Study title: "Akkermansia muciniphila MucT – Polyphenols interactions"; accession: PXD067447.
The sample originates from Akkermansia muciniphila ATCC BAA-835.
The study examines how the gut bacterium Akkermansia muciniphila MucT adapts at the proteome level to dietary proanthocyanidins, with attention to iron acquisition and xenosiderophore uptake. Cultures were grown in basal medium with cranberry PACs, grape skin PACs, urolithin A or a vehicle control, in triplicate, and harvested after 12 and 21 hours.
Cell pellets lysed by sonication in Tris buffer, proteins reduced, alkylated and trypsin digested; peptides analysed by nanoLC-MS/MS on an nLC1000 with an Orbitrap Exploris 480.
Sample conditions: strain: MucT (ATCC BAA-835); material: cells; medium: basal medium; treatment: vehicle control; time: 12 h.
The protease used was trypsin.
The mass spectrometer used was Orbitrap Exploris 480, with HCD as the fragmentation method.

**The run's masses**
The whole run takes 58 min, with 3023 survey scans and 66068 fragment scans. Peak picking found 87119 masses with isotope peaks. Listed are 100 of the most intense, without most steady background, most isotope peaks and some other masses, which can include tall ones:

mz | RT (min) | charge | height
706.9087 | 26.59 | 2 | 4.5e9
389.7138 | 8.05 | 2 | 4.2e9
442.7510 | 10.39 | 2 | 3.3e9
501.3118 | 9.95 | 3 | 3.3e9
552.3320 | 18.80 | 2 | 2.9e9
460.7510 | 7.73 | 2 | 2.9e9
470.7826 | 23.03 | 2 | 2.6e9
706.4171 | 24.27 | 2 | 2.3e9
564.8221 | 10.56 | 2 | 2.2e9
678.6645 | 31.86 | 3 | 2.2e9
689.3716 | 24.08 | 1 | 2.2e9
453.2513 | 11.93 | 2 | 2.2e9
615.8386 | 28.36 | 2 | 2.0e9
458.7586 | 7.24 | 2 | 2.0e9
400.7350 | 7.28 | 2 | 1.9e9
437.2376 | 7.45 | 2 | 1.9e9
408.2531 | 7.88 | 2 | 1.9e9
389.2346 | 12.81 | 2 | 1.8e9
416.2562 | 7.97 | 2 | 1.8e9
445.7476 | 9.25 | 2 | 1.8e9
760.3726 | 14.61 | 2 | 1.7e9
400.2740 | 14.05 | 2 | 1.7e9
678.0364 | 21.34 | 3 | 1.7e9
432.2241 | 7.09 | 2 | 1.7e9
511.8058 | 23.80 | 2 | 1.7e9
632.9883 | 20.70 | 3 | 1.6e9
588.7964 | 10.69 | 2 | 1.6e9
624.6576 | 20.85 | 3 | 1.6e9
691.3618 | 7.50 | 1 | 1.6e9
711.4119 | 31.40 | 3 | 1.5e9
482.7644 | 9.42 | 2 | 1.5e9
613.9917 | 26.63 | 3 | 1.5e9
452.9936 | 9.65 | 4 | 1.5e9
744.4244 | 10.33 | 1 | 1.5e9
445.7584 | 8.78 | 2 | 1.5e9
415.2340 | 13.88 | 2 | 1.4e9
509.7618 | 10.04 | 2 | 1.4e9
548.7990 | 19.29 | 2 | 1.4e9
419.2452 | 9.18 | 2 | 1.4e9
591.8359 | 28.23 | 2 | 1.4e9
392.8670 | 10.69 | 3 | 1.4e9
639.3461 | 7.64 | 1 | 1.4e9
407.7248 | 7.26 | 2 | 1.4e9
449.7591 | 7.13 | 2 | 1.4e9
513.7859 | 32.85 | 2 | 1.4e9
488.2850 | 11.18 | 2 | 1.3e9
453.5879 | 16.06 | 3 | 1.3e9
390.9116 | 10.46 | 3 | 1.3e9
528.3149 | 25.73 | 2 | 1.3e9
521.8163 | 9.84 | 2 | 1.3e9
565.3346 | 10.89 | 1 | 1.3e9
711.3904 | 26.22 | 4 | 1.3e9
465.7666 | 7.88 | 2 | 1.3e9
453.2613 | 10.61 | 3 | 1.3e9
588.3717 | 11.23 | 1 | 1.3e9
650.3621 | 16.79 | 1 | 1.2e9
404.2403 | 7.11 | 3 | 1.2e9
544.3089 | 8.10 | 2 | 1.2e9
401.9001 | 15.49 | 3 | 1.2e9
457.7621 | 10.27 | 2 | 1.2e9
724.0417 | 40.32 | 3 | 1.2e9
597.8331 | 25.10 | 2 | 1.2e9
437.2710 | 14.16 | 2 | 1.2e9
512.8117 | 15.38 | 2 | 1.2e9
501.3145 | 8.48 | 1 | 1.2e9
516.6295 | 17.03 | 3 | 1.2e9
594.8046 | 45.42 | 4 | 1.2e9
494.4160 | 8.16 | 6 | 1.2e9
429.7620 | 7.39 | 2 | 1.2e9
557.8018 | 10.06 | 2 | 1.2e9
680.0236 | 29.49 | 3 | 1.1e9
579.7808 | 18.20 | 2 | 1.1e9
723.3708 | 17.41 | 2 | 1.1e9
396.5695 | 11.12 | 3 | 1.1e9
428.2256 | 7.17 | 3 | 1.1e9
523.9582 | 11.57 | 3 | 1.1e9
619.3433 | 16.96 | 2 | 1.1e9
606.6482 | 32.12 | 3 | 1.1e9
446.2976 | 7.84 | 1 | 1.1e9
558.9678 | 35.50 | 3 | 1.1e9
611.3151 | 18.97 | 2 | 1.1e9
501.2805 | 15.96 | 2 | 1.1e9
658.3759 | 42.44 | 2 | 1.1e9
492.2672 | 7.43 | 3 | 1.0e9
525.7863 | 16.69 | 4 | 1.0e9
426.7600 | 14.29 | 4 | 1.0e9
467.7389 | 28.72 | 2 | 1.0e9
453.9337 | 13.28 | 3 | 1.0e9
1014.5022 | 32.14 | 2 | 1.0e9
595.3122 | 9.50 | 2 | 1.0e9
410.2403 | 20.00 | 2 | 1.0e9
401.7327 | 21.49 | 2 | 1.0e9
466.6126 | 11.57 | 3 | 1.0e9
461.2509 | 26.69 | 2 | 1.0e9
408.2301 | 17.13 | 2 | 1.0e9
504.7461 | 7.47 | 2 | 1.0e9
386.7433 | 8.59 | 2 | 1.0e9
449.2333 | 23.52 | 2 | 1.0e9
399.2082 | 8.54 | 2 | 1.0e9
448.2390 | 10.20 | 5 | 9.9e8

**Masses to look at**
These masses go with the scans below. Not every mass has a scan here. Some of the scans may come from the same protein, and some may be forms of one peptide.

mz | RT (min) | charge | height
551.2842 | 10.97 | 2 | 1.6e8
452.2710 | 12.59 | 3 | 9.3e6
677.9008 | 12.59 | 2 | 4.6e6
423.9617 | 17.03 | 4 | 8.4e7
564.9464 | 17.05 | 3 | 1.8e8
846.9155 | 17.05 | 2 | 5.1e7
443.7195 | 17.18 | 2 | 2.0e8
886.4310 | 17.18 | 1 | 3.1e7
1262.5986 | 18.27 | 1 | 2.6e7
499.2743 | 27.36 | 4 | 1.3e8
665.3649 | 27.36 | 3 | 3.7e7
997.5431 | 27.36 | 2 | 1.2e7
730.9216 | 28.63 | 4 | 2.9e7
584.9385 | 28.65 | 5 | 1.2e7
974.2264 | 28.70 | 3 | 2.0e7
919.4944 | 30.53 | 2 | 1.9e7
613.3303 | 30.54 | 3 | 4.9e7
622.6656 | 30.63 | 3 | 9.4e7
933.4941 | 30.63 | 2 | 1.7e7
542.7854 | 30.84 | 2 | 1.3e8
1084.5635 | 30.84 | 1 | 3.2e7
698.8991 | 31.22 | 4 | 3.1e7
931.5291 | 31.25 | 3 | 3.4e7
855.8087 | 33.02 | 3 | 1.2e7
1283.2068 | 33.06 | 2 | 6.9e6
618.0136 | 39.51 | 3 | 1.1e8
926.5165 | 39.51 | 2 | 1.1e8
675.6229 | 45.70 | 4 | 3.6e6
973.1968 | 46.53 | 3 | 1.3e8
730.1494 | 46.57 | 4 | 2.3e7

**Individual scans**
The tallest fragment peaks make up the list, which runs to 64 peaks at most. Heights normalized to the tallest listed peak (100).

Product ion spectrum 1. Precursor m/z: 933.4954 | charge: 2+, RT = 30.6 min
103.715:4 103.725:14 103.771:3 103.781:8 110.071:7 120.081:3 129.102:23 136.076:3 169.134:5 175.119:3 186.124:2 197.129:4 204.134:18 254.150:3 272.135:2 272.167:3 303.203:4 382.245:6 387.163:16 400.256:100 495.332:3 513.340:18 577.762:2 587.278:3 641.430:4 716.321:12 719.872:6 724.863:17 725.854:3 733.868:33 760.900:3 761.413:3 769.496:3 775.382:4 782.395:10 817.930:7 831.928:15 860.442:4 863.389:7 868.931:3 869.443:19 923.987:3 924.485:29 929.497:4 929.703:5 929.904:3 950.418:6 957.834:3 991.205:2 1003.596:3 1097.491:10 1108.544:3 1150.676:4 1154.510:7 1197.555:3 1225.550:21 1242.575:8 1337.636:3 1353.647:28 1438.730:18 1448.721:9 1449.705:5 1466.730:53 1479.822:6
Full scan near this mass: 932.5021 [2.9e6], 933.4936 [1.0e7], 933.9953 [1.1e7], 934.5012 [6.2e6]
Rank 1: RDDSLEFSFGAKLPVGK [0.99]
Interpreted peaks:
m/z 120.081: immonium F
m/z 129.102: y1-H2O
m/z 169.134: internal PV-CO
m/z 186.124: y2-H2O
m/z 197.129: internal PV
m/z 204.134: y2
m/z 254.150: internal PVG
m/z 272.135: b2
m/z 303.203: y3
m/z 382.245: y4-H2O
m/z 387.163: b3
m/z 400.256: y4
m/z 513.340: y5
m/z 577.762: b10++
m/z 587.278: b5
m/z 641.430: y6
m/z 716.321: b6
m/z 724.863: b13-H2O++
m/z 733.868: b13++
m/z 769.496: y8
m/z 782.395: b14++
m/z 831.928: b15++
m/z 860.442: b16++
m/z 863.389: b7
m/z 924.485: precursor-H2O++
m/z 950.418: b8
m/z 1003.596: y10
m/z 1097.491: b9
m/z 1154.510: b10
m/z 1197.555: a11
m/z 1225.550: b11
m/z 1353.647: b12
m/z 1438.730: a13
m/z 1448.721: b13-H2O
m/z 1449.705: b13-NH3
m/z 1466.730: b13
m/z 1479.822: y14

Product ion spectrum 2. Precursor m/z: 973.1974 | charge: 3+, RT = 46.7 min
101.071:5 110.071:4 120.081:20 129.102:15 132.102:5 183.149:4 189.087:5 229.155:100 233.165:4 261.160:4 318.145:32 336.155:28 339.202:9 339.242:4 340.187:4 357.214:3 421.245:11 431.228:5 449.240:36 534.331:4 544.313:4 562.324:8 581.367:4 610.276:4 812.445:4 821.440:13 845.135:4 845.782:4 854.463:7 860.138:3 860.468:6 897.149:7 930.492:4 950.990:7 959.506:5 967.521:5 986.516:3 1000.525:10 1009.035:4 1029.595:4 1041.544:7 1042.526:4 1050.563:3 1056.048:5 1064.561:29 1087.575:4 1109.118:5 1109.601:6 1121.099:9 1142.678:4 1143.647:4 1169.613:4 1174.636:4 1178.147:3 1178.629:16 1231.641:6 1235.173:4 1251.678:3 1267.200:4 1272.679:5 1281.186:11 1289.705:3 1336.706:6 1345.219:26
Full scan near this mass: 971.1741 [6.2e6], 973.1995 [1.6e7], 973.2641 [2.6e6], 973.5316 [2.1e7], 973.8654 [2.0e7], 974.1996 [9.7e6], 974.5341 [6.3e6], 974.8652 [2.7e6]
Rank 1: STFILPLKELGSSFQGKVFHMNVQPL [0.90]
Interpreted peaks:
m/z 101.071: immonium Q
m/z 110.071: immonium H
m/z 120.081: immonium F
m/z 132.102: y1
m/z 189.087: b2
m/z 229.155: y2
m/z 233.165: internal FI-CO
m/z 261.160: internal FI
m/z 318.145: b3-H2O
m/z 336.155: b3
m/z 339.202: y3-H2O
m/z 339.242: internal PLK
m/z 340.187: y3-NH3
m/z 357.214: y3
m/z 421.245: a4
m/z 431.228: b4-H2O
m/z 449.240: b4
m/z 534.331: a5
m/z 544.313: b5-H2O
m/z 562.324: b5
m/z 581.367: internal PLKEL
m/z 967.521: precursor-NH3+++
m/z 1029.595: b9
m/z 1064.561: y19-H2O++
m/z 1109.118: b20++
m/z 1121.099: y20-H2O++
m/z 1142.678: b10
m/z 1169.613: y21-H2O++
m/z 1174.636: b21++
m/z 1178.629: y21++
m/z 1231.641: b22++
m/z 1235.173: y22++
m/z 1272.679: b23-NH3++
m/z 1281.186: b23++
m/z 1336.706: b24-NH3++
m/z 1345.219: b24++

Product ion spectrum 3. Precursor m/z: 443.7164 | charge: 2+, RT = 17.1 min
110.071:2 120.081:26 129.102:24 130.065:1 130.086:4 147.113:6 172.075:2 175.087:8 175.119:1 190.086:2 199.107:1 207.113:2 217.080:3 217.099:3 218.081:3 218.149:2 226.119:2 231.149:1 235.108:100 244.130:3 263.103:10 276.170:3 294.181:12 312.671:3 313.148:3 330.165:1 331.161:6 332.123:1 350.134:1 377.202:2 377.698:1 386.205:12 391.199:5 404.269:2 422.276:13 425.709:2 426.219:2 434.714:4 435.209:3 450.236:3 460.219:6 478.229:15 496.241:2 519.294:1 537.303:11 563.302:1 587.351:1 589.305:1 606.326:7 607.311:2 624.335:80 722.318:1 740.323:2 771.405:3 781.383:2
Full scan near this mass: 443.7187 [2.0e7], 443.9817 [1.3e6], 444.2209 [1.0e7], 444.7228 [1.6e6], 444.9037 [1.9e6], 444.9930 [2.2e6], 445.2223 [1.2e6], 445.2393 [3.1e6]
Rank 1: DFSDKFK [0.90]
Interpreted peaks:
m/z 120.081: immonium F
m/z 129.102: y1-H2O
m/z 130.086: y1-NH3
m/z 147.113: y1
m/z 235.108: a2
m/z 244.130: internal DK
m/z 263.103: b2
m/z 276.170: y2-H2O
m/z 294.181: y2
m/z 312.671: y5++
m/z 313.148: internal SDK-H2O
m/z 331.161: internal SDK
m/z 332.123: b3-H2O
m/z 350.134: b3
m/z 377.202: y6-H2O++
m/z 386.205: y6++
m/z 391.199: internal DKF
m/z 404.269: y3-H2O
m/z 422.276: y3
m/z 434.714: precursor-H2O++
m/z 435.209: precursor-NH3++
m/z 478.229: internal FSDK
m/z 519.294: y4-H2O
m/z 537.303: y4
m/z 606.326: y5-H2O
m/z 607.311: y5-NH3
m/z 624.335: y5
m/z 722.318: b6-H2O
m/z 740.323: b6
m/z 771.405: y6

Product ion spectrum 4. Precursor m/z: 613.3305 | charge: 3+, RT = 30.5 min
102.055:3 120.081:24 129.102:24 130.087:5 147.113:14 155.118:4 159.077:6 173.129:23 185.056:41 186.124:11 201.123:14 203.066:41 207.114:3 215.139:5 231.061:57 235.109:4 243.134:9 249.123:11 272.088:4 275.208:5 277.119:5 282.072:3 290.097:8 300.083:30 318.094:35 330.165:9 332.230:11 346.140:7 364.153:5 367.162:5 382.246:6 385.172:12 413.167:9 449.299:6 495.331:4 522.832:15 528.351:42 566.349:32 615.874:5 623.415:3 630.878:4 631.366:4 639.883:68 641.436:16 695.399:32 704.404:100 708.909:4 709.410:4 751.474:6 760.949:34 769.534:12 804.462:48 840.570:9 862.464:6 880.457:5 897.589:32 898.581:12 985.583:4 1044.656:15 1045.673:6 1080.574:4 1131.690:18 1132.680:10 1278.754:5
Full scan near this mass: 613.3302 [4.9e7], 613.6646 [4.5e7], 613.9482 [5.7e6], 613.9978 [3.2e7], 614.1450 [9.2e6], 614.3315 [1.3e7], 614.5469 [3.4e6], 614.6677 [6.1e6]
Rank 1: DDSLEFSFGAKLPVGKK [0.99]
Interpreted peaks:
m/z 102.055: immonium E
m/z 120.081: immonium F
m/z 129.102: y1-H2O
m/z 130.087: y1-NH3
m/z 147.113: y1
m/z 173.129: internal SL-CO
m/z 186.124: internal GK
m/z 201.123: internal SL
m/z 203.066: a2
m/z 207.114: internal FS-CO
m/z 215.139: internal LE-CO
m/z 231.061: b2
m/z 235.109: internal FS
m/z 243.134: internal LE
m/z 249.123: internal EF-CO
m/z 275.208: y2
m/z 277.119: internal EF
m/z 290.097: a3
m/z 300.083: b3-H2O
m/z 318.094: b3
m/z 330.165: internal SLE
m/z 332.230: y3
m/z 346.140: internal EFS-H2O
m/z 364.153: internal EFS
m/z 382.246: internal PVGK
m/z 413.167: b4-H2O
m/z 449.299: y9++
m/z 522.832: y10++
m/z 528.351: y5
m/z 566.349: y11++
m/z 630.878: y12-H2O++
m/z 631.366: y12-NH3++
m/z 639.883: y12++
m/z 641.436: y6
m/z 695.399: y13-H2O++
m/z 704.404: y13++
m/z 760.949: y14++
m/z 769.534: y7
m/z 804.462: y15++
m/z 840.570: y8
m/z 897.589: y9
m/z 1044.656: y10
m/z 1131.690: y11
m/z 1278.754: y12

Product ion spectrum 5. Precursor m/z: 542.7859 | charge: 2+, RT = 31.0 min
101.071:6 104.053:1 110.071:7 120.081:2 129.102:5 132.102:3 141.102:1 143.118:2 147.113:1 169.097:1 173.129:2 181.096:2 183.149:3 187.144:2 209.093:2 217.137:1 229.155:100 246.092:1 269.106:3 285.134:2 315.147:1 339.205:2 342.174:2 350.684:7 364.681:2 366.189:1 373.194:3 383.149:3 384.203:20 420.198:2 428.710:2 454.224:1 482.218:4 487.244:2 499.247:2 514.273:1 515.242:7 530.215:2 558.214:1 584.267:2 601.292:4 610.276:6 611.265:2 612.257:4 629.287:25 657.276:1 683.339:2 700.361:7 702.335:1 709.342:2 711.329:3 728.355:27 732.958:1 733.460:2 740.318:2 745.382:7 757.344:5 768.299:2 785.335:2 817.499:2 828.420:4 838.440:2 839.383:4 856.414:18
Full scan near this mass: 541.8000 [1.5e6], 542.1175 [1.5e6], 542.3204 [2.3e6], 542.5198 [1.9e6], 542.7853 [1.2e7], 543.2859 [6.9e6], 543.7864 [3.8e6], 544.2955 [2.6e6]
Against scan 2, the neutral mass is about 1833.01 Da lighter. Shared peaks include that scan's y1 and y2. Moved by the same mass, divided by the ion's charge: that scan's b23++ to 364.681 (b6++ here), b24++ to 428.710 (b7++ here).
Rank 1: VFHMNVQPL [0.99]
Interpreted peaks:
m/z 101.071: immonium Q
m/z 104.053: immonium M
m/z 110.071: immonium H
m/z 120.081: immonium F
m/z 132.102: y1
m/z 229.155: y2
m/z 246.092: internal MN
m/z 269.106: internal HM
m/z 285.134: internal FH
m/z 315.147: b5++
m/z 339.205: y3-H2O
m/z 342.174: internal NVQ
m/z 364.681: b6++
m/z 366.189: b3-H2O
m/z 383.149: internal HMN
m/z 384.203: b3
m/z 420.198: b7-NH3++
m/z 428.710: b7++
m/z 482.218: internal HMNV
m/z 515.242: b4
m/z 530.215: internal FHMN
m/z 601.292: a5
m/z 612.257: b5-NH3
m/z 629.287: b5
m/z 700.361: a6
m/z 711.329: b6-NH3
m/z 728.355: b6
m/z 828.420: a7
m/z 839.383: b7-NH3
m/z 856.414: b7

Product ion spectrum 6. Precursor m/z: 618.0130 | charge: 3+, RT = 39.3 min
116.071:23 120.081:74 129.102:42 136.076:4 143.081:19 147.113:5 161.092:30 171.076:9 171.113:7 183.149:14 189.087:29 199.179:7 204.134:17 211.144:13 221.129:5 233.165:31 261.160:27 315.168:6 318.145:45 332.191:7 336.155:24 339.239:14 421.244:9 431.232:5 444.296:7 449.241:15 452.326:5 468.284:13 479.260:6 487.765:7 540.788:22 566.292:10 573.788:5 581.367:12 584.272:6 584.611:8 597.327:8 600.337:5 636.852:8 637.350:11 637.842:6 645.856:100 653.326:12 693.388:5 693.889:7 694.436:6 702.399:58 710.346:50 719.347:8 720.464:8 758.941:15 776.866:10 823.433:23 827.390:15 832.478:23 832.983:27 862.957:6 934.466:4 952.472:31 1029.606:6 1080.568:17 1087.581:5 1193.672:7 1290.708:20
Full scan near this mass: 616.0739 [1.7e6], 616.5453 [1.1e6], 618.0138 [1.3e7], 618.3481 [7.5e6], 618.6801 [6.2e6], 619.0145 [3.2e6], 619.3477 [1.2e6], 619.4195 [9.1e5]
Relative to scan 2, this peptide measures about 1065.55 Da lighter. The peaks in common include scan 2's b2, b3, b4 and b9. Moved by the same mass, divided by the ion's charge: scan 2's y21++ to 645.856 (y12++ here), y22++ to 702.399 (y13++ here).
Rank 1: STFILPLKELGSSFQGK [0.99]
Interpreted peaks:
m/z 120.081: immonium F
m/z 129.102: y1-H2O
m/z 147.113: y1
m/z 161.092: a2
m/z 171.076: b2-H2O
m/z 171.113: internal LG
m/z 183.149: internal LP-CO
m/z 189.087: b2
m/z 204.134: y2
m/z 211.144: internal LP
m/z 233.165: internal FI-CO
m/z 261.160: internal FI
m/z 315.168: y3-NH3
m/z 318.145: b3-H2O
m/z 332.191: y3
m/z 336.155: b3
m/z 339.239: internal PLK
m/z 421.244: a4
m/z 431.232: b4-H2O
m/z 449.241: b4
m/z 452.326: internal LPLK
m/z 468.284: internal PLKE
m/z 479.260: y4
m/z 540.788: y10++
m/z 566.292: y5
m/z 581.367: internal PLKEL
m/z 597.327: y11++
m/z 636.852: y12-H2O++
m/z 637.350: y12-NH3++
m/z 645.856: y12++
m/z 653.326: y6
m/z 693.388: y13-H2O++
m/z 693.889: y13-NH3++
m/z 702.399: y13++
m/z 710.346: y7
m/z 758.941: y14++
m/z 823.433: y8
m/z 832.478: y15++
m/z 832.983: y15++ isotope
m/z 934.466: y9-H2O
m/z 952.472: y9
m/z 1029.606: b9
m/z 1080.568: y10
m/z 1290.708: y12

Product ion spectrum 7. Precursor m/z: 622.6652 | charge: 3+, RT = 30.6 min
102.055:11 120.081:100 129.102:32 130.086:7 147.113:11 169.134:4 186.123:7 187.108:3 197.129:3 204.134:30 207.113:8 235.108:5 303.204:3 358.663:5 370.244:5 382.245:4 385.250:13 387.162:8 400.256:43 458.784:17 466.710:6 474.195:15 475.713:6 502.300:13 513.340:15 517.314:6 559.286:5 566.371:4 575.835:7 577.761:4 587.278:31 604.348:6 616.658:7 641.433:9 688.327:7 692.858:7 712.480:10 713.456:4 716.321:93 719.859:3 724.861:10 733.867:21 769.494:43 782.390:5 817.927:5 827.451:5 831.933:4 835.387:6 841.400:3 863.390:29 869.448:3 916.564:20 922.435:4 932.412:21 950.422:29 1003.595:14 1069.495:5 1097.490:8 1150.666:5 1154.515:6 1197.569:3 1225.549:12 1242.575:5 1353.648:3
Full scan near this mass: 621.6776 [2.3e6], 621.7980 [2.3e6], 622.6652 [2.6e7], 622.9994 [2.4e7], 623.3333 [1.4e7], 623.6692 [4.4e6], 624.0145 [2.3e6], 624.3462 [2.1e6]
Same neutral mass as scan 1, at another charge and at about the same time. The peaks in common include that scan's b15++, y2, y3, y4, y5, y6, y8 and y10.
Rank 1: RDDSLEFSFGAKLPVGK [0.99]
Interpreted peaks:
m/z 102.055: immonium E
m/z 120.081: immonium F
m/z 129.102: y1-H2O
m/z 130.086: y1-NH3
m/z 147.113: y1
m/z 169.134: internal PV-CO
m/z 186.123: y2-H2O
m/z 187.108: y2-NH3
m/z 197.129: internal PV
m/z 204.134: y2
m/z 207.113: internal FS-CO
m/z 235.108: internal FS
m/z 303.204: y3
m/z 358.663: b6++
m/z 370.244: internal GAKL
m/z 382.245: y4-H2O
m/z 385.250: y8++
m/z 387.162: b3
m/z 400.256: y4
m/z 458.784: y9++
m/z 466.710: b8-H2O++
m/z 474.195: b4
m/z 475.713: b8++
m/z 502.300: y10++
m/z 513.340: y5
m/z 559.286: a5
m/z 575.835: y11++
m/z 577.761: b10++
m/z 587.278: b5
m/z 616.658: precursor-H2O+++
m/z 641.433: y6
m/z 688.327: a6
m/z 716.321: b6
m/z 724.861: b13-H2O++
m/z 733.867: b13++
m/z 769.494: y8
m/z 782.390: b14++
m/z 831.933: b15++
m/z 863.390: b7
m/z 916.564: y9
m/z 932.412: b8-H2O
m/z 950.422: b8
m/z 1003.595: y10
m/z 1069.495: a9
m/z 1097.490: b9
m/z 1150.666: y11
m/z 1154.515: b10
m/z 1225.549: b11
m/z 1353.648: b12

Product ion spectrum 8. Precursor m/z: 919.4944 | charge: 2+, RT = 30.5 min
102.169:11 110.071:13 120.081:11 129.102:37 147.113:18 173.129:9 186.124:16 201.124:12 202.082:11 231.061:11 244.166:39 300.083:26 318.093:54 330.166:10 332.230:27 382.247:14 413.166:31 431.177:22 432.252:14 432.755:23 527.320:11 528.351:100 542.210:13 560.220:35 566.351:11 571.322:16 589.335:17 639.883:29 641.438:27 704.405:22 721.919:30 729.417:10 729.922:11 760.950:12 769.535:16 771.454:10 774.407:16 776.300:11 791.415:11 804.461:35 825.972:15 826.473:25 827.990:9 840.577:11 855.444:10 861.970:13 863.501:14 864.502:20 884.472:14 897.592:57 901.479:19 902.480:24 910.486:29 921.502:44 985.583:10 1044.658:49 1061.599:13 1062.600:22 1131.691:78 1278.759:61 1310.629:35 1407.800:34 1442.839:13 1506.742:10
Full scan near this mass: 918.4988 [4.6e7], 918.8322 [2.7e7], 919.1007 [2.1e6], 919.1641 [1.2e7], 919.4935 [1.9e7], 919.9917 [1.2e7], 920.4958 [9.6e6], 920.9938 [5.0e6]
The same neutral mass as scan 4, at another charge and at about the same time. Recurring here: that scan's y10, y11, y11++, y12, y12++, y13++, y14++ and y15++.
Rank 1: DDSLEFSFGAKLPVGKK [0.99]
Interpreted peaks:
m/z 120.081: immonium F
m/z 129.102: y1-H2O
m/z 147.113: y1
m/z 173.129: internal SL-CO
m/z 186.124: internal GK
m/z 201.124: internal SL
m/z 231.061: b2
m/z 300.083: b3-H2O
m/z 318.093: b3
m/z 330.166: internal SLE
m/z 332.230: y3
m/z 382.247: internal PVGK
m/z 413.166: b4-H2O
m/z 431.177: b4
m/z 528.351: y5
m/z 542.210: b5-H2O
m/z 560.220: b5
m/z 566.351: y11++
m/z 639.883: y12++
m/z 641.438: y6
m/z 704.405: y13++
m/z 760.950: y14++
m/z 769.535: y7
m/z 804.461: y15++
m/z 861.970: y16++
m/z 897.592: y9
m/z 910.486: precursor-H2O++
m/z 1044.658: y10
m/z 1131.691: y11
m/z 1278.759: y12
m/z 1310.629: b12
m/z 1407.800: y13
m/z 1506.742: b14

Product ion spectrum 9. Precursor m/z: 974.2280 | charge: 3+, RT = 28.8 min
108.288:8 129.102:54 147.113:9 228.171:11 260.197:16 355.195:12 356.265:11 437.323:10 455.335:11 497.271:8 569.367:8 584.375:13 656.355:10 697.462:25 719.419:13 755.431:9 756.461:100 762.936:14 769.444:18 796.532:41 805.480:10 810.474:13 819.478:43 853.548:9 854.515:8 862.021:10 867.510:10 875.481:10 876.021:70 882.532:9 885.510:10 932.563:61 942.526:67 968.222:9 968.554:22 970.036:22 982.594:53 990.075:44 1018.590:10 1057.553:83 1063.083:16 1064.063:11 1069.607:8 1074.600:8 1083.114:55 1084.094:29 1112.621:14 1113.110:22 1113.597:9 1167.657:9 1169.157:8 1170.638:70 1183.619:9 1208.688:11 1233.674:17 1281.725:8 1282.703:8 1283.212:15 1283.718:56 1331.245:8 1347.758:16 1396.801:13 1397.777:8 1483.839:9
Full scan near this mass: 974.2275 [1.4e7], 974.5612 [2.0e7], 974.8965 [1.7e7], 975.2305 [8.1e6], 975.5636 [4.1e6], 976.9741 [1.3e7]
Rank 1: KVKVEIVGEPEKTSLLLDGEPAGTAVLK [0.99]
Interpreted peaks:
m/z 129.102: y1-H2O
m/z 147.113: y1
m/z 228.171: b2
m/z 260.197: y2
m/z 355.195: internal PEK
m/z 356.265: b3
m/z 437.323: b4-H2O
m/z 455.335: b4
m/z 497.271: internal PAGTAV
m/z 584.375: b5
m/z 697.462: b6
m/z 719.419: b13++
m/z 756.461: y8
m/z 762.936: b14++
m/z 796.532: b7
m/z 810.474: b15-H2O++
m/z 819.478: b15++
m/z 853.548: b8
m/z 876.021: b16++
m/z 885.510: y9
m/z 932.563: b17++
m/z 942.526: y10
m/z 968.222: precursor-H2O+++
m/z 968.554: precursor-NH3+++
m/z 970.036: y19++
m/z 982.594: b9
m/z 990.075: b18++
m/z 1018.590: b19++
m/z 1057.553: y11
m/z 1063.083: y21++
m/z 1074.600: b20-NH3++
m/z 1083.114: b20++
m/z 1169.157: y23++
m/z 1170.638: y12
m/z 1208.688: b11
m/z 1233.674: y24++
m/z 1283.212: y25++
m/z 1283.718: y13
m/z 1331.245: b26++
m/z 1396.801: y14
m/z 1483.839: y15

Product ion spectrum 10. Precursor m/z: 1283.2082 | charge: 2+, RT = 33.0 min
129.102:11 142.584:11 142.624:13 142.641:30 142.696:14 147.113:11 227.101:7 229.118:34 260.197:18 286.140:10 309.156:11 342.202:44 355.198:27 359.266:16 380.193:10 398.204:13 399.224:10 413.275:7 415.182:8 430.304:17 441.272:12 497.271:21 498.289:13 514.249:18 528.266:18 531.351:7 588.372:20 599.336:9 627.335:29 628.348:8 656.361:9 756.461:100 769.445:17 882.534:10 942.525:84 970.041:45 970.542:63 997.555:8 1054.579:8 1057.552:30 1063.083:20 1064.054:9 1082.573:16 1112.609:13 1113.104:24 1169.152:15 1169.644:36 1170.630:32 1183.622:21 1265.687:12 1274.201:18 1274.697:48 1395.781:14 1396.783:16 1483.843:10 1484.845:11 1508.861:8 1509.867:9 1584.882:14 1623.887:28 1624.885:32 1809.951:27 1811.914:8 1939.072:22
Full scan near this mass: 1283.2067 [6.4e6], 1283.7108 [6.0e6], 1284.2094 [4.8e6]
Compared with scan 9, this peptide measures about 355.26 Da lighter. Shared peaks include that scan's y8, y10, y11, y12, y15, y19++, y21++ and y23++. Moved by the same mass: that scan's b5 to 229.118 (b2 here), b6 to 342.202 (b3 here), b7 to 441.272 (b4 here), b8 to 498.289 (b5 here), b9 to 627.335 (b6 here).
Rank 1: VEIVGEPEKTSLLLDGEPAGTAVLK [0.99]
Interpreted peaks:
m/z 129.102: y1-H2O
m/z 147.113: y1
m/z 227.101: internal EP
m/z 229.118: b2
m/z 260.197: y2
m/z 286.140: internal VGE
m/z 342.202: b3
m/z 355.198: internal PEK
m/z 359.266: y3
m/z 398.204: internal PAGTA
m/z 399.224: internal EIVG
m/z 413.275: y4-NH3
m/z 415.182: internal LDGE
m/z 430.304: y4
m/z 441.272: b4
m/z 497.271: internal PAGTAV
m/z 498.289: b5
m/z 531.351: y5
m/z 588.372: y6
m/z 599.336: a6
m/z 627.335: b6
m/z 656.361: internal PEKTSL
m/z 756.461: y8
m/z 942.525: y10
m/z 970.041: y19++
m/z 970.542: y19++ isotope
m/z 1054.579: a10
m/z 1057.552: y11
m/z 1063.083: y21++
m/z 1082.573: b10
m/z 1112.609: y22++
m/z 1113.104: y22++ isotope
m/z 1169.152: y23++
m/z 1169.644: y23++ isotope
m/z 1170.630: y12
m/z 1274.201: precursor-H2O++
m/z 1274.697: precursor-NH3++
m/z 1395.781: b13
m/z 1396.783: b13 isotope
m/z 1483.843: y15
m/z 1484.845: y15 isotope
m/z 1508.861: b14
m/z 1509.867: b14 isotope
m/z 1584.882: y16
m/z 1623.887: b15
m/z 1624.885: b15 isotope
m/z 1809.951: b17
m/z 1939.072: y19

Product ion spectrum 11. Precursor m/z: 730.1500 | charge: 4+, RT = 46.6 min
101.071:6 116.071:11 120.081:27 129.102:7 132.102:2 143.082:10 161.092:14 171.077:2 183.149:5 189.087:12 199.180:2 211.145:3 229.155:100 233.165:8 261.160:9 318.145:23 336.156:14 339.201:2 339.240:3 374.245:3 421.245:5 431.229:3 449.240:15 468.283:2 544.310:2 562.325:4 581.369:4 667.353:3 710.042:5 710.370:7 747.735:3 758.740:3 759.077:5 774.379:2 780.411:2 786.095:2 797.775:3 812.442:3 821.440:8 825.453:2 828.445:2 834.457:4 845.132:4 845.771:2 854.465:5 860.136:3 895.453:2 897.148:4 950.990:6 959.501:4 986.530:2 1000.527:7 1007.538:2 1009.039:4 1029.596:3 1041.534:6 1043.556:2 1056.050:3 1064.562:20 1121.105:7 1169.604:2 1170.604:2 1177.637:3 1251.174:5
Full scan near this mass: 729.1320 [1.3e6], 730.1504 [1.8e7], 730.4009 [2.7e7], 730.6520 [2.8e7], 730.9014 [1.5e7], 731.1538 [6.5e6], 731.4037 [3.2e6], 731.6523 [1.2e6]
The same neutral mass as scan 2, at another charge and at about the same time. Recurring here: that scan's b2, b3, b4, b5, b9, y1 and y2.
Rank 1: STFILPLKELGSSFQGKVFHMNVQPL [0.90]
Interpreted peaks:
m/z 101.071: immonium Q
m/z 120.081: immonium F
m/z 132.102: y1
m/z 161.092: a2
m/z 171.077: b2-H2O
m/z 189.087: b2
m/z 211.145: y2-H2O
m/z 229.155: y2
m/z 233.165: internal FI-CO
m/z 261.160: internal FI
m/z 318.145: b3-H2O
m/z 336.156: b3
m/z 339.201: y3-H2O
m/z 339.240: internal PLK
m/z 374.245: internal FIL
m/z 421.245: a4
m/z 431.229: b4-H2O
m/z 449.240: b4
m/z 468.283: internal PLKE
m/z 544.310: b5-H2O
m/z 562.325: b5
m/z 581.369: internal PLKEL
m/z 786.095: y21+++
m/z 821.440: b22+++
m/z 854.465: b23+++
m/z 897.148: b24+++
m/z 1029.596: b9
m/z 1064.562: y19-H2O++
m/z 1121.105: y20-H2O++

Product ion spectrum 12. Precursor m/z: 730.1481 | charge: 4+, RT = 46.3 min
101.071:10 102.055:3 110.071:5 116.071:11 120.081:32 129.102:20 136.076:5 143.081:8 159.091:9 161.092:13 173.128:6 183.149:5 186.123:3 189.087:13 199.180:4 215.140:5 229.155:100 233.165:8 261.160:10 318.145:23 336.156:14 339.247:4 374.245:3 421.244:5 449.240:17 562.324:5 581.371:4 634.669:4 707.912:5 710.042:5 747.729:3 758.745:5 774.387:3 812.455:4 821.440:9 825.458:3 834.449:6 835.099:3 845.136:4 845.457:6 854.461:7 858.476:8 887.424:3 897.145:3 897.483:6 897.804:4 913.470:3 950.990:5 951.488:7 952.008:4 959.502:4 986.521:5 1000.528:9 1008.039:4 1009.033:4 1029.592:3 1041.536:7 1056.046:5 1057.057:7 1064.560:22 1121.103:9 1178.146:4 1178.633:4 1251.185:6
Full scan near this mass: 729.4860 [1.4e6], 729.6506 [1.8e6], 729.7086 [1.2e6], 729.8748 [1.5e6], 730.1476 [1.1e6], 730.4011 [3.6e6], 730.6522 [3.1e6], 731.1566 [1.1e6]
Same neutral mass as scan 2, at another charge and at about the same time. The peaks in common include scan 2's b2, b3, b4, b5, b9, y2 and y21++.
Rank 1: STFILPLKELGSSFQGKVFHMNVQPL [0.90]
Interpreted peaks:
m/z 101.071: immonium Q
m/z 102.055: immonium E
m/z 110.071: immonium H
m/z 120.081: immonium F
m/z 161.092: a2
m/z 186.123: internal GK
m/z 189.087: b2
m/z 229.155: y2
m/z 233.165: internal FI-CO
m/z 261.160: internal FI
m/z 318.145: b3-H2O
m/z 336.156: b3
m/z 374.245: internal FIL
m/z 421.244: a4
m/z 449.240: b4
m/z 562.324: b5
m/z 581.371: internal PLKEL
m/z 821.440: b22+++
m/z 854.461: b23+++
m/z 897.145: b24+++
m/z 897.483: b24+++ isotope
m/z 1029.592: b9
m/z 1064.560: y19-H2O++
m/z 1121.103: y20-H2O++
m/z 1178.633: y21++

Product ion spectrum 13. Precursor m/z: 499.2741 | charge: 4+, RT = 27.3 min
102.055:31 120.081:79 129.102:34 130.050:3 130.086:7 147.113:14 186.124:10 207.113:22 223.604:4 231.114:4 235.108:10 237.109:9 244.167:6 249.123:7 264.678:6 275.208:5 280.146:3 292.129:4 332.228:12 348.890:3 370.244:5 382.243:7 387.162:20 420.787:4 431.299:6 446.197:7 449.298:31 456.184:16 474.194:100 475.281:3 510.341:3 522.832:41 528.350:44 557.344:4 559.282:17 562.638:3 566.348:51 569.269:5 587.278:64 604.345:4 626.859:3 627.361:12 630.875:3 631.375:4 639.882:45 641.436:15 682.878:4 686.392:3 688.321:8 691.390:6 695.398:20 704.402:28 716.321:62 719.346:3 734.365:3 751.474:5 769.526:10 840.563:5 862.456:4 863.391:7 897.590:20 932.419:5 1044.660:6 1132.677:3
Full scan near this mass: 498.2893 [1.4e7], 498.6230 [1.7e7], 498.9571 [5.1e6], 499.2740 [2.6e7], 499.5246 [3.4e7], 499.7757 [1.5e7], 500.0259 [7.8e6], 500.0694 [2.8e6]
Compared with scan 1, the neutral mass is about 128.09 Da heavier. Shared peaks include scan 1's b3, b5, b6 and b7. Shifted by that mass: scan 1's y2 to 332.228 (y3 here), y3 to 431.299 (y4 here), y4 to 528.350 (y5 here), y5 to 641.436 (y6 here), y6 to 769.526 (y7 here).
Rank 1: RDDSLEFSFGAKLPVGKK [0.99]
Interpreted peaks:
m/z 102.055: immonium E
m/z 120.081: immonium F
m/z 129.102: y1-H2O
m/z 130.086: y1-NH3
m/z 147.113: y1
m/z 186.124: internal GK
m/z 207.113: internal FS-CO
m/z 235.108: internal FS
m/z 264.678: y5++
m/z 275.208: y2
m/z 292.129: internal SFG
m/z 332.228: y3
m/z 348.890: y10+++
m/z 370.244: internal GAKL
m/z 382.243: internal PVGK
m/z 387.162: b3
m/z 420.787: y8++
m/z 431.299: y4
m/z 446.197: a4
m/z 449.298: y9++
m/z 456.184: b4-H2O
m/z 474.194: b4
m/z 522.832: y10++
m/z 528.350: y5
m/z 557.344: y11-H2O++
m/z 559.282: a5
m/z 566.348: y11++
m/z 569.269: b5-H2O
m/z 587.278: b5
m/z 630.875: y12-H2O++
m/z 631.375: y12-NH3++
m/z 639.882: y12++
m/z 641.436: y6
m/z 688.321: a6
m/z 695.398: y13-H2O++
m/z 704.402: y13++
m/z 716.321: b6
m/z 769.526: y7
m/z 840.563: y8
m/z 863.391: b7
m/z 897.590: y9
m/z 932.419: b8-H2O
m/z 1044.660: y10

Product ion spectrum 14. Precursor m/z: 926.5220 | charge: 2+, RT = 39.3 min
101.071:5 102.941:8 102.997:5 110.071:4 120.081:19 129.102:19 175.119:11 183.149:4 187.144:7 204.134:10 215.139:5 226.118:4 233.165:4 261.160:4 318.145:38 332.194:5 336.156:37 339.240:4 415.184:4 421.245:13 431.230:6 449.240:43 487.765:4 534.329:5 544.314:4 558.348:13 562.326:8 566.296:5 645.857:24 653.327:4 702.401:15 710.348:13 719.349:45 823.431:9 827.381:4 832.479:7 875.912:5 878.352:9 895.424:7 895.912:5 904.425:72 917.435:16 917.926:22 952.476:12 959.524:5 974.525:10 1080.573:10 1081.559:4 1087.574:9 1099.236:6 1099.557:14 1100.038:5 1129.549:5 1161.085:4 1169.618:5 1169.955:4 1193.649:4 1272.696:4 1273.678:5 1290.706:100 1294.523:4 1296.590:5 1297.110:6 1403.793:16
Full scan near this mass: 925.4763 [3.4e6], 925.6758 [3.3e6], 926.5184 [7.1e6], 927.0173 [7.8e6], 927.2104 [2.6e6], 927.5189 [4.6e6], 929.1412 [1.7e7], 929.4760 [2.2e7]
The same neutral mass as scan 6, in a different charge state and at about the same time. The peaks in common include that scan's y7, y8, y9, y10, y12, y12++, y13++ and y15++.
Rank 1: STFILPLKELGSSFQGK [0.90]
Interpreted peaks:
m/z 101.071: immonium Q
m/z 120.081: immonium F
m/z 129.102: y1-H2O
m/z 204.134: y2
m/z 233.165: internal FI-CO
m/z 261.160: internal FI
m/z 318.145: b3-H2O
m/z 332.194: y3
m/z 336.156: b3
m/z 339.240: internal PLK
m/z 421.245: a4
m/z 431.230: b4-H2O
m/z 449.240: b4
m/z 534.329: a5
m/z 544.314: b5-H2O
m/z 562.326: b5
m/z 566.296: y5
m/z 645.857: y12++
m/z 653.327: y6
m/z 702.401: y13++
m/z 710.348: y7
m/z 823.431: y8
m/z 832.479: y15++
m/z 952.476: y9
m/z 1080.573: y10
m/z 1193.649: y11
m/z 1272.696: y12-H2O
m/z 1273.678: y12-NH3
m/z 1290.706: y12
m/z 1403.793: y13

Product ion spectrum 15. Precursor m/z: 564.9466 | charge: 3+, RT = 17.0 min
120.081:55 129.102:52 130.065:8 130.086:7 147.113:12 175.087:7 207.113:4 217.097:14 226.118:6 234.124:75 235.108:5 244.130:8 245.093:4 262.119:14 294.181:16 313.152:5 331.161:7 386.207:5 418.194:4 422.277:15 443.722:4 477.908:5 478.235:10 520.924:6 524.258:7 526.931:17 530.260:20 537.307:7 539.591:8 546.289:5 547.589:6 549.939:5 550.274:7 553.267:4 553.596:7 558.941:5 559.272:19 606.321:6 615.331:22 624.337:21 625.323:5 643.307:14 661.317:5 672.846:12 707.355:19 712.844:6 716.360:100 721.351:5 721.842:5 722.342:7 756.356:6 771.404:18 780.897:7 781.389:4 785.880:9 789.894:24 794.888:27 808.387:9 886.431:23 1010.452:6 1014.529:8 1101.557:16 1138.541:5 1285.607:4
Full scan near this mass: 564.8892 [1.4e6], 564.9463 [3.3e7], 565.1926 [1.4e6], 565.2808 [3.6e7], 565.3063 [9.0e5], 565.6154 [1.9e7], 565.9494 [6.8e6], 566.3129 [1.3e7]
Compared with scan 3, the neutral mass is about 806.40 Da heavier. Shared peaks include that scan's y1, y2, y3, y4, y5, y6 and y6++.
Rank 1: NFSDKSKDFSDKFK [0.99]
Interpreted peaks:
m/z 120.081: immonium F
m/z 129.102: y1-H2O
m/z 130.086: y1-NH3
m/z 147.113: y1
m/z 207.113: internal FS-CO
m/z 217.097: internal FS-H2O
m/z 234.124: a2
m/z 235.108: internal FS
m/z 244.130: internal DK
m/z 245.093: b2-NH3
m/z 262.119: b2
m/z 294.181: y2
m/z 313.152: internal SDK-H2O
m/z 331.161: internal SDK
m/z 386.207: y6++
m/z 418.194: internal SDKS
m/z 422.277: y3
m/z 443.722: y7++
m/z 477.908: y12+++
m/z 526.931: y13+++
m/z 537.307: y4
m/z 558.941: precursor-H2O+++
m/z 559.272: precursor-NH3+++
m/z 606.321: y5-H2O
m/z 615.331: y10++
m/z 624.337: y5
m/z 672.846: y11++
m/z 707.355: y12-H2O++
m/z 716.360: y12++
m/z 771.404: y6
m/z 780.897: y13-H2O++
m/z 781.389: y13-NH3++
m/z 789.894: y13++
m/z 886.431: y7
m/z 1014.529: y8
m/z 1101.557: y9

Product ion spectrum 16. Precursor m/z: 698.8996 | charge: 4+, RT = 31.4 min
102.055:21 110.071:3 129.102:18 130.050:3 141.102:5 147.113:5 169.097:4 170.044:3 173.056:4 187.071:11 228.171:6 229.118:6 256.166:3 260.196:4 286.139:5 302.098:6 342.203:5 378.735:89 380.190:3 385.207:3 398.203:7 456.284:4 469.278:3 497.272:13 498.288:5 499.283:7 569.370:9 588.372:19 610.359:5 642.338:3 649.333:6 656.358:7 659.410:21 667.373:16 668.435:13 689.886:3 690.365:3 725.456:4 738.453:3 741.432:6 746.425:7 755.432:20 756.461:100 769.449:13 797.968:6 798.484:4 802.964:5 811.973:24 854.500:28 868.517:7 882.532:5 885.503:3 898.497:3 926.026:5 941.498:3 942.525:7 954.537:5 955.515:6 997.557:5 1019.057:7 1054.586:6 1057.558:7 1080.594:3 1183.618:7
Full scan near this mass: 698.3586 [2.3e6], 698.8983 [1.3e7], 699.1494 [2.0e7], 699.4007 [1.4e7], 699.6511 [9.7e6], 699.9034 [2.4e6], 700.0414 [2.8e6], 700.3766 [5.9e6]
Relative to scan 9, the neutral mass is about 128.09 Da lighter. Recurring here: scan 9's y1, y2, y8, y9, y10 and y11. Moved by the same mass: scan 9's b3 to 228.171 (b2 here), b5 to 456.284 (b4 here), b6 to 569.370 (b5 here), b7 to 668.435 (b6 here), b8 to 725.456 (b7 here).
Rank 1: VKVEIVGEPEKTSLLLDGEPAGTAVLK [0.99]
Interpreted peaks:
m/z 102.055: immonium E
m/z 129.102: y1-H2O
m/z 141.102: internal PA-CO
m/z 147.113: y1
m/z 169.097: internal PA
m/z 173.056: internal DG
m/z 187.071: internal GE
m/z 228.171: b2
m/z 229.118: internal VE
m/z 260.196: y2
m/z 286.139: internal VGE
m/z 302.098: internal DGE
m/z 342.203: internal VEI
m/z 378.735: y8++
m/z 398.203: internal PAGTA
m/z 456.284: b4
m/z 497.272: internal PAGTAV
m/z 569.370: b5
m/z 588.372: y6
m/z 656.358: internal PEKTSL
m/z 659.410: y7
m/z 668.435: b6
m/z 689.886: b13-H2O++
m/z 725.456: b7
m/z 738.453: y8-H2O
m/z 746.425: b14-H2O++
m/z 755.432: b14++
m/z 756.461: y8
m/z 802.964: b15-H2O++
m/z 811.973: b15++
m/z 854.500: b8
m/z 868.517: b16++
m/z 885.503: y9
m/z 898.497: y26+++
m/z 926.026: b17++
m/z 942.525: y10
m/z 954.537: b18++
m/z 1019.057: b19++
m/z 1057.558: y11
m/z 1080.594: b10

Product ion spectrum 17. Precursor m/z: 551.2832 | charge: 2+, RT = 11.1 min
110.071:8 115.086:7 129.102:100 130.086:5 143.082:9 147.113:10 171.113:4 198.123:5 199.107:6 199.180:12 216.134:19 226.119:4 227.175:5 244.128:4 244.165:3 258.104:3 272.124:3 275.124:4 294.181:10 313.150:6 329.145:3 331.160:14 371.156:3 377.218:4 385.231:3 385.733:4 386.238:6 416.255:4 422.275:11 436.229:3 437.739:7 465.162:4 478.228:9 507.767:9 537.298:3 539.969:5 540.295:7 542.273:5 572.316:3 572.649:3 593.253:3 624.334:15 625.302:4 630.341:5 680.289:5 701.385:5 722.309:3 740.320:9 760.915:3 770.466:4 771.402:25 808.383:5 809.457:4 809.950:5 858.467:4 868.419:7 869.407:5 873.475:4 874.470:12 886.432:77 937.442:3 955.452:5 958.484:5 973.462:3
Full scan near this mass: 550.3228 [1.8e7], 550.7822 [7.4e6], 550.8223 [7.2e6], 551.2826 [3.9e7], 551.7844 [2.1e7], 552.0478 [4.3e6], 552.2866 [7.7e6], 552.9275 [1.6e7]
Compared with scan 3, the neutral mass is about 215.13 Da heavier. The peaks in common include that scan's y1, y2, y3, y4, y5 and y6. Shifted by that mass: that scan's b2 to 478.228 (b4 here), b6 to 955.452 (b8 here).
Rank 1: SKDFSDKFK [0.99]
Interpreted peaks:
m/z 129.102: y1-H2O
m/z 130.086: y1-NH3
m/z 147.113: y1
m/z 198.123: b2-H2O
m/z 199.107: b2-NH3
m/z 216.134: b2
m/z 244.128: internal KD
m/z 294.181: y2
m/z 313.150: b3-H2O
m/z 331.160: b3
m/z 422.275: y3
m/z 465.162: internal DFSD
m/z 478.228: b4
m/z 507.767: y8++
m/z 537.298: y4
m/z 542.273: precursor-H2O++
m/z 624.334: y5
m/z 680.289: b6
m/z 771.402: y6
m/z 808.383: b7
m/z 868.419: y7-H2O
m/z 869.407: y7-NH3
m/z 886.432: y7
m/z 937.442: b8-H2O
m/z 955.452: b8
Apparently also in the isolation window: AAADAASVEAPK (2+), giving b2 143.082, y2 244.165, b4 329.145, y6 630.341, y7 701.385, y10 958.484

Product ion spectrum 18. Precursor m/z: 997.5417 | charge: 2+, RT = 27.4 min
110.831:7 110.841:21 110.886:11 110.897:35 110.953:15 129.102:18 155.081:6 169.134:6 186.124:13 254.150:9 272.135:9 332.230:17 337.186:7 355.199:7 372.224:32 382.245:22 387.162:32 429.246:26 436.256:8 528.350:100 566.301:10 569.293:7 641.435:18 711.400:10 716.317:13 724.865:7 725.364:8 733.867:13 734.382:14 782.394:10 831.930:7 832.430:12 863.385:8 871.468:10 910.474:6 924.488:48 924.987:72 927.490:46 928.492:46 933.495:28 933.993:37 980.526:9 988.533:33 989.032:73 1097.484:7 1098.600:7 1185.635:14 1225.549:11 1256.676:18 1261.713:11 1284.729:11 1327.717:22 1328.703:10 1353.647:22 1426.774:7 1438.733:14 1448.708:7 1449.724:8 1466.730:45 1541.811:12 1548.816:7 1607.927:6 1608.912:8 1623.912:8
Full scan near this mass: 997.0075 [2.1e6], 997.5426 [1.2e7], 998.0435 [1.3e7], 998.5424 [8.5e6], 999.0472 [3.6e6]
Same neutral mass as scan 13, at another charge and at about the same time. Recurring here: scan 13's b3, b6, b7, y3, y5 and y6.
Rank 1: RDDSLEFSFGAKLPVGKK [0.99]
Interpreted peaks:
m/z 129.102: y1-H2O
m/z 186.124: internal GK
m/z 254.150: internal PVG
m/z 272.135: b2
m/z 332.230: y3
m/z 382.245: internal PVGK
m/z 387.162: b3
m/z 528.350: y5
m/z 641.435: y6
m/z 716.317: b6
m/z 724.865: b13-H2O++
m/z 725.364: b13-H2O++ isotope
m/z 733.867: b13++
m/z 782.394: b14++
m/z 831.930: b15++
m/z 832.430: b15++ isotope
m/z 863.385: b7
m/z 924.488: b17++
m/z 924.987: b17++ isotope
m/z 988.533: precursor-H2O++
m/z 989.032: precursor-NH3++
m/z 1097.484: b9
m/z 1225.549: b11
m/z 1353.647: b12
m/z 1438.733: a13
m/z 1448.708: b13-H2O
m/z 1466.730: b13
m/z 1607.927: y15

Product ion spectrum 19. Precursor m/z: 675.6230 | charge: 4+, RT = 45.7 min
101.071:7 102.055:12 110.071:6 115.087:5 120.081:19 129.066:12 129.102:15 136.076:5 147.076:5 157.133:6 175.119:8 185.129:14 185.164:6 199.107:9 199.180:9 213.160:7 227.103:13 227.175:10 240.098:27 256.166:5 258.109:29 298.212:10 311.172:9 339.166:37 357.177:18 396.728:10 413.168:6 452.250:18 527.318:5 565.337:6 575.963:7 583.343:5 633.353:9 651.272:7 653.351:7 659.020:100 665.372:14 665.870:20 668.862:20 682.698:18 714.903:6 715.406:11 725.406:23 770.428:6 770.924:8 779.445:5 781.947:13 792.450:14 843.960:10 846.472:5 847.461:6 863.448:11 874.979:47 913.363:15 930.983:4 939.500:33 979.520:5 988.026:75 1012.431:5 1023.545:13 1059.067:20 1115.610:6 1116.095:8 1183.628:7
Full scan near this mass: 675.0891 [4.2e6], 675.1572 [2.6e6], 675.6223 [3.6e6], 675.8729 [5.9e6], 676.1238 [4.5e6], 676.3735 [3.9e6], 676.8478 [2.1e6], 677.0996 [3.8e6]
Rank 1: EQVLLAAPEGELLAVMKDGTVGFRR [0.99]
Interpreted peaks:
m/z 101.071: immonium Q
m/z 102.055: a1
m/z 120.081: immonium F
m/z 157.133: internal LA-CO
m/z 175.119: y1
m/z 185.129: internal LA
m/z 185.164: internal VL-CO
m/z 199.107: internal PE-CO
m/z 199.180: internal LL-CO
m/z 213.160: internal VL
m/z 227.103: internal PE
m/z 227.175: internal LL
m/z 240.098: b2-H2O
m/z 256.166: internal LAA
m/z 258.109: b2
m/z 298.212: internal LLA
m/z 339.166: b3-H2O
m/z 357.177: b3
m/z 396.728: y7++
m/z 413.168: internal PEGE
m/z 452.250: b4-H2O
m/z 565.337: b5-H2O
m/z 583.343: b5
m/z 659.020: y18+++
m/z 668.862: y12++
m/z 682.698: y19+++
m/z 781.947: y14++
m/z 792.450: y7
m/z 846.472: y15++
m/z 874.979: y16++
m/z 930.983: y17-NH3++
m/z 939.500: y17++
m/z 979.520: y18-NH3++
m/z 988.026: y18++
m/z 1023.545: y19++
m/z 1059.067: y20++
m/z 1115.610: y21++

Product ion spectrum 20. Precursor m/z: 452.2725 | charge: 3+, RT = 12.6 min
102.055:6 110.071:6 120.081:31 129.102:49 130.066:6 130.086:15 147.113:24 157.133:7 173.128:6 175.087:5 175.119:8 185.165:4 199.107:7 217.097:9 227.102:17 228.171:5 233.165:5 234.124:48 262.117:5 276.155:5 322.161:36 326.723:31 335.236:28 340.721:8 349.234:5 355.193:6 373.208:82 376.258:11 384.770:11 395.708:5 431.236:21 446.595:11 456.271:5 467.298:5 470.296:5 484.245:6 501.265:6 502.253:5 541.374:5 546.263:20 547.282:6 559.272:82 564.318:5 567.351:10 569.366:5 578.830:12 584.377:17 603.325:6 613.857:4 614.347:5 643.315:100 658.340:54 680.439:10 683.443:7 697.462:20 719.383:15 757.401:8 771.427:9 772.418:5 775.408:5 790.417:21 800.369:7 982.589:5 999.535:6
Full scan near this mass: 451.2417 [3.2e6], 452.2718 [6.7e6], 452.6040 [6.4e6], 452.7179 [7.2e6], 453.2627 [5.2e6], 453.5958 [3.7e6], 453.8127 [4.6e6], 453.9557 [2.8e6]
Against scan 9, this peptide measures about 1565.87 Da lighter. The peaks in common include scan 9's b2, b5, b6, b9 and y1.
Rank 1: KVKVEIVGEPEK [0.99]
Interpreted peaks:
m/z 102.055: immonium E
m/z 129.102: y1-H2O
m/z 130.066: y2-NH3++
m/z 130.086: y1-NH3
m/z 147.113: y1
m/z 228.171: b2
m/z 276.155: y2
m/z 340.721: b6-NH3++
m/z 349.234: b6++
m/z 373.208: y3
m/z 446.595: precursor-NH3+++
m/z 470.296: internal KVEI
m/z 502.253: y4
m/z 559.272: y5
m/z 564.318: y10++
m/z 567.351: b5-NH3
m/z 584.377: b5
m/z 613.857: y11++
m/z 658.340: y6
m/z 680.439: b6-NH3
m/z 697.462: b6
m/z 771.427: y7
m/z 982.589: b9
m/z 999.535: y9
Apparently also in the isolation window: LADRFPGK (2+), giving b5 603.325, y6 719.383, b7 757.401, y7 790.417

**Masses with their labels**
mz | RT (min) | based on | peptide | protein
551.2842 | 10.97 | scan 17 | SKDFSDKFK | Amuc_2136
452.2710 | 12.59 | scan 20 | KVKVEIVGEPEK | Amuc_2136
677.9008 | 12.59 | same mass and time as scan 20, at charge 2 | KVKVEIVGEPEK | Amuc_2136
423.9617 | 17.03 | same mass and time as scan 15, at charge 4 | NFSDKSKDFSDKFK | Amuc_2136
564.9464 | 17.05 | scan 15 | NFSDKSKDFSDKFK | Amuc_2136
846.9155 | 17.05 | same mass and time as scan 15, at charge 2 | NFSDKSKDFSDKFK | Amuc_2136
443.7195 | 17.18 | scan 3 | DFSDKFK | Amuc_2136
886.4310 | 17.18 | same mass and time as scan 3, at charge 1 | DFSDKFK | Amuc_2136
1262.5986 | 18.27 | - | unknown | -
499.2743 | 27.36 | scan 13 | RDDSLEFSFGAKLPVGKK | Amuc_2136
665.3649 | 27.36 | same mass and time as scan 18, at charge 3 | RDDSLEFSFGAKLPVGKK | Amuc_2136
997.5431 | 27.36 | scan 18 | RDDSLEFSFGAKLPVGKK | Amuc_2136
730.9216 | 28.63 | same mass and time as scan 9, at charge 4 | KVKVEIVGEPEKTSLLLDGEPAGTAVLK | Amuc_2136
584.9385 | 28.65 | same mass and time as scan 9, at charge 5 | KVKVEIVGEPEKTSLLLDGEPAGTAVLK | Amuc_2136
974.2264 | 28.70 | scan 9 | KVKVEIVGEPEKTSLLLDGEPAGTAVLK | Amuc_2136
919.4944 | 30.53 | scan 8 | DDSLEFSFGAKLPVGKK | Amuc_2136
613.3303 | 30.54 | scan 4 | DDSLEFSFGAKLPVGKK | Amuc_2136
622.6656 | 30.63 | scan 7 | RDDSLEFSFGAKLPVGK | Amuc_2136
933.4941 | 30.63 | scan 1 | RDDSLEFSFGAKLPVGK | Amuc_2136
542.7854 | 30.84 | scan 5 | VFHMNVQPL | Amuc_2136
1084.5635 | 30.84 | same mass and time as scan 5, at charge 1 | VFHMNVQPL | Amuc_2136
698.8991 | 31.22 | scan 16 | VKVEIVGEPEKTSLLLDGEPAGTAVLK | Amuc_2136
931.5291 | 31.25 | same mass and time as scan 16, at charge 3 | VKVEIVGEPEKTSLLLDGEPAGTAVLK | Amuc_2136
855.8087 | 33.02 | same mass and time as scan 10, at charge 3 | VEIVGEPEKTSLLLDGEPAGTAVLK | Amuc_2136
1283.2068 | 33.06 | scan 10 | VEIVGEPEKTSLLLDGEPAGTAVLK | Amuc_2136
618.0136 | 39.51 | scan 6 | STFILPLKELGSSFQGK | Amuc_2136
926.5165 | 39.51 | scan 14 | STFILPLKELGSSFQGK | Amuc_2136
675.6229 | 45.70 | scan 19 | EQVLLAAPEGELLAVMKDGTVGFRR | Amuc_2136
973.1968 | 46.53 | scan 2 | STFILPLKELGSSFQGKVFHMNVQPL | Amuc_2136
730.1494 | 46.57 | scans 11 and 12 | STFILPLKELGSSFQGKVFHMNVQPL | Amuc_2136

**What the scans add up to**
- Scans 1, 2, 3, 4, 5, 6, 7, 8, 9, 10, 11, 12, 13, 14, 15, 16, 17, 18, 19 and 20: 14 peptides of Beta-hexosaminidase Amuc_2136 (Amuc_2136, B2UPR7). These scans cover residues 641-723 and 731-756 of its 756 residues.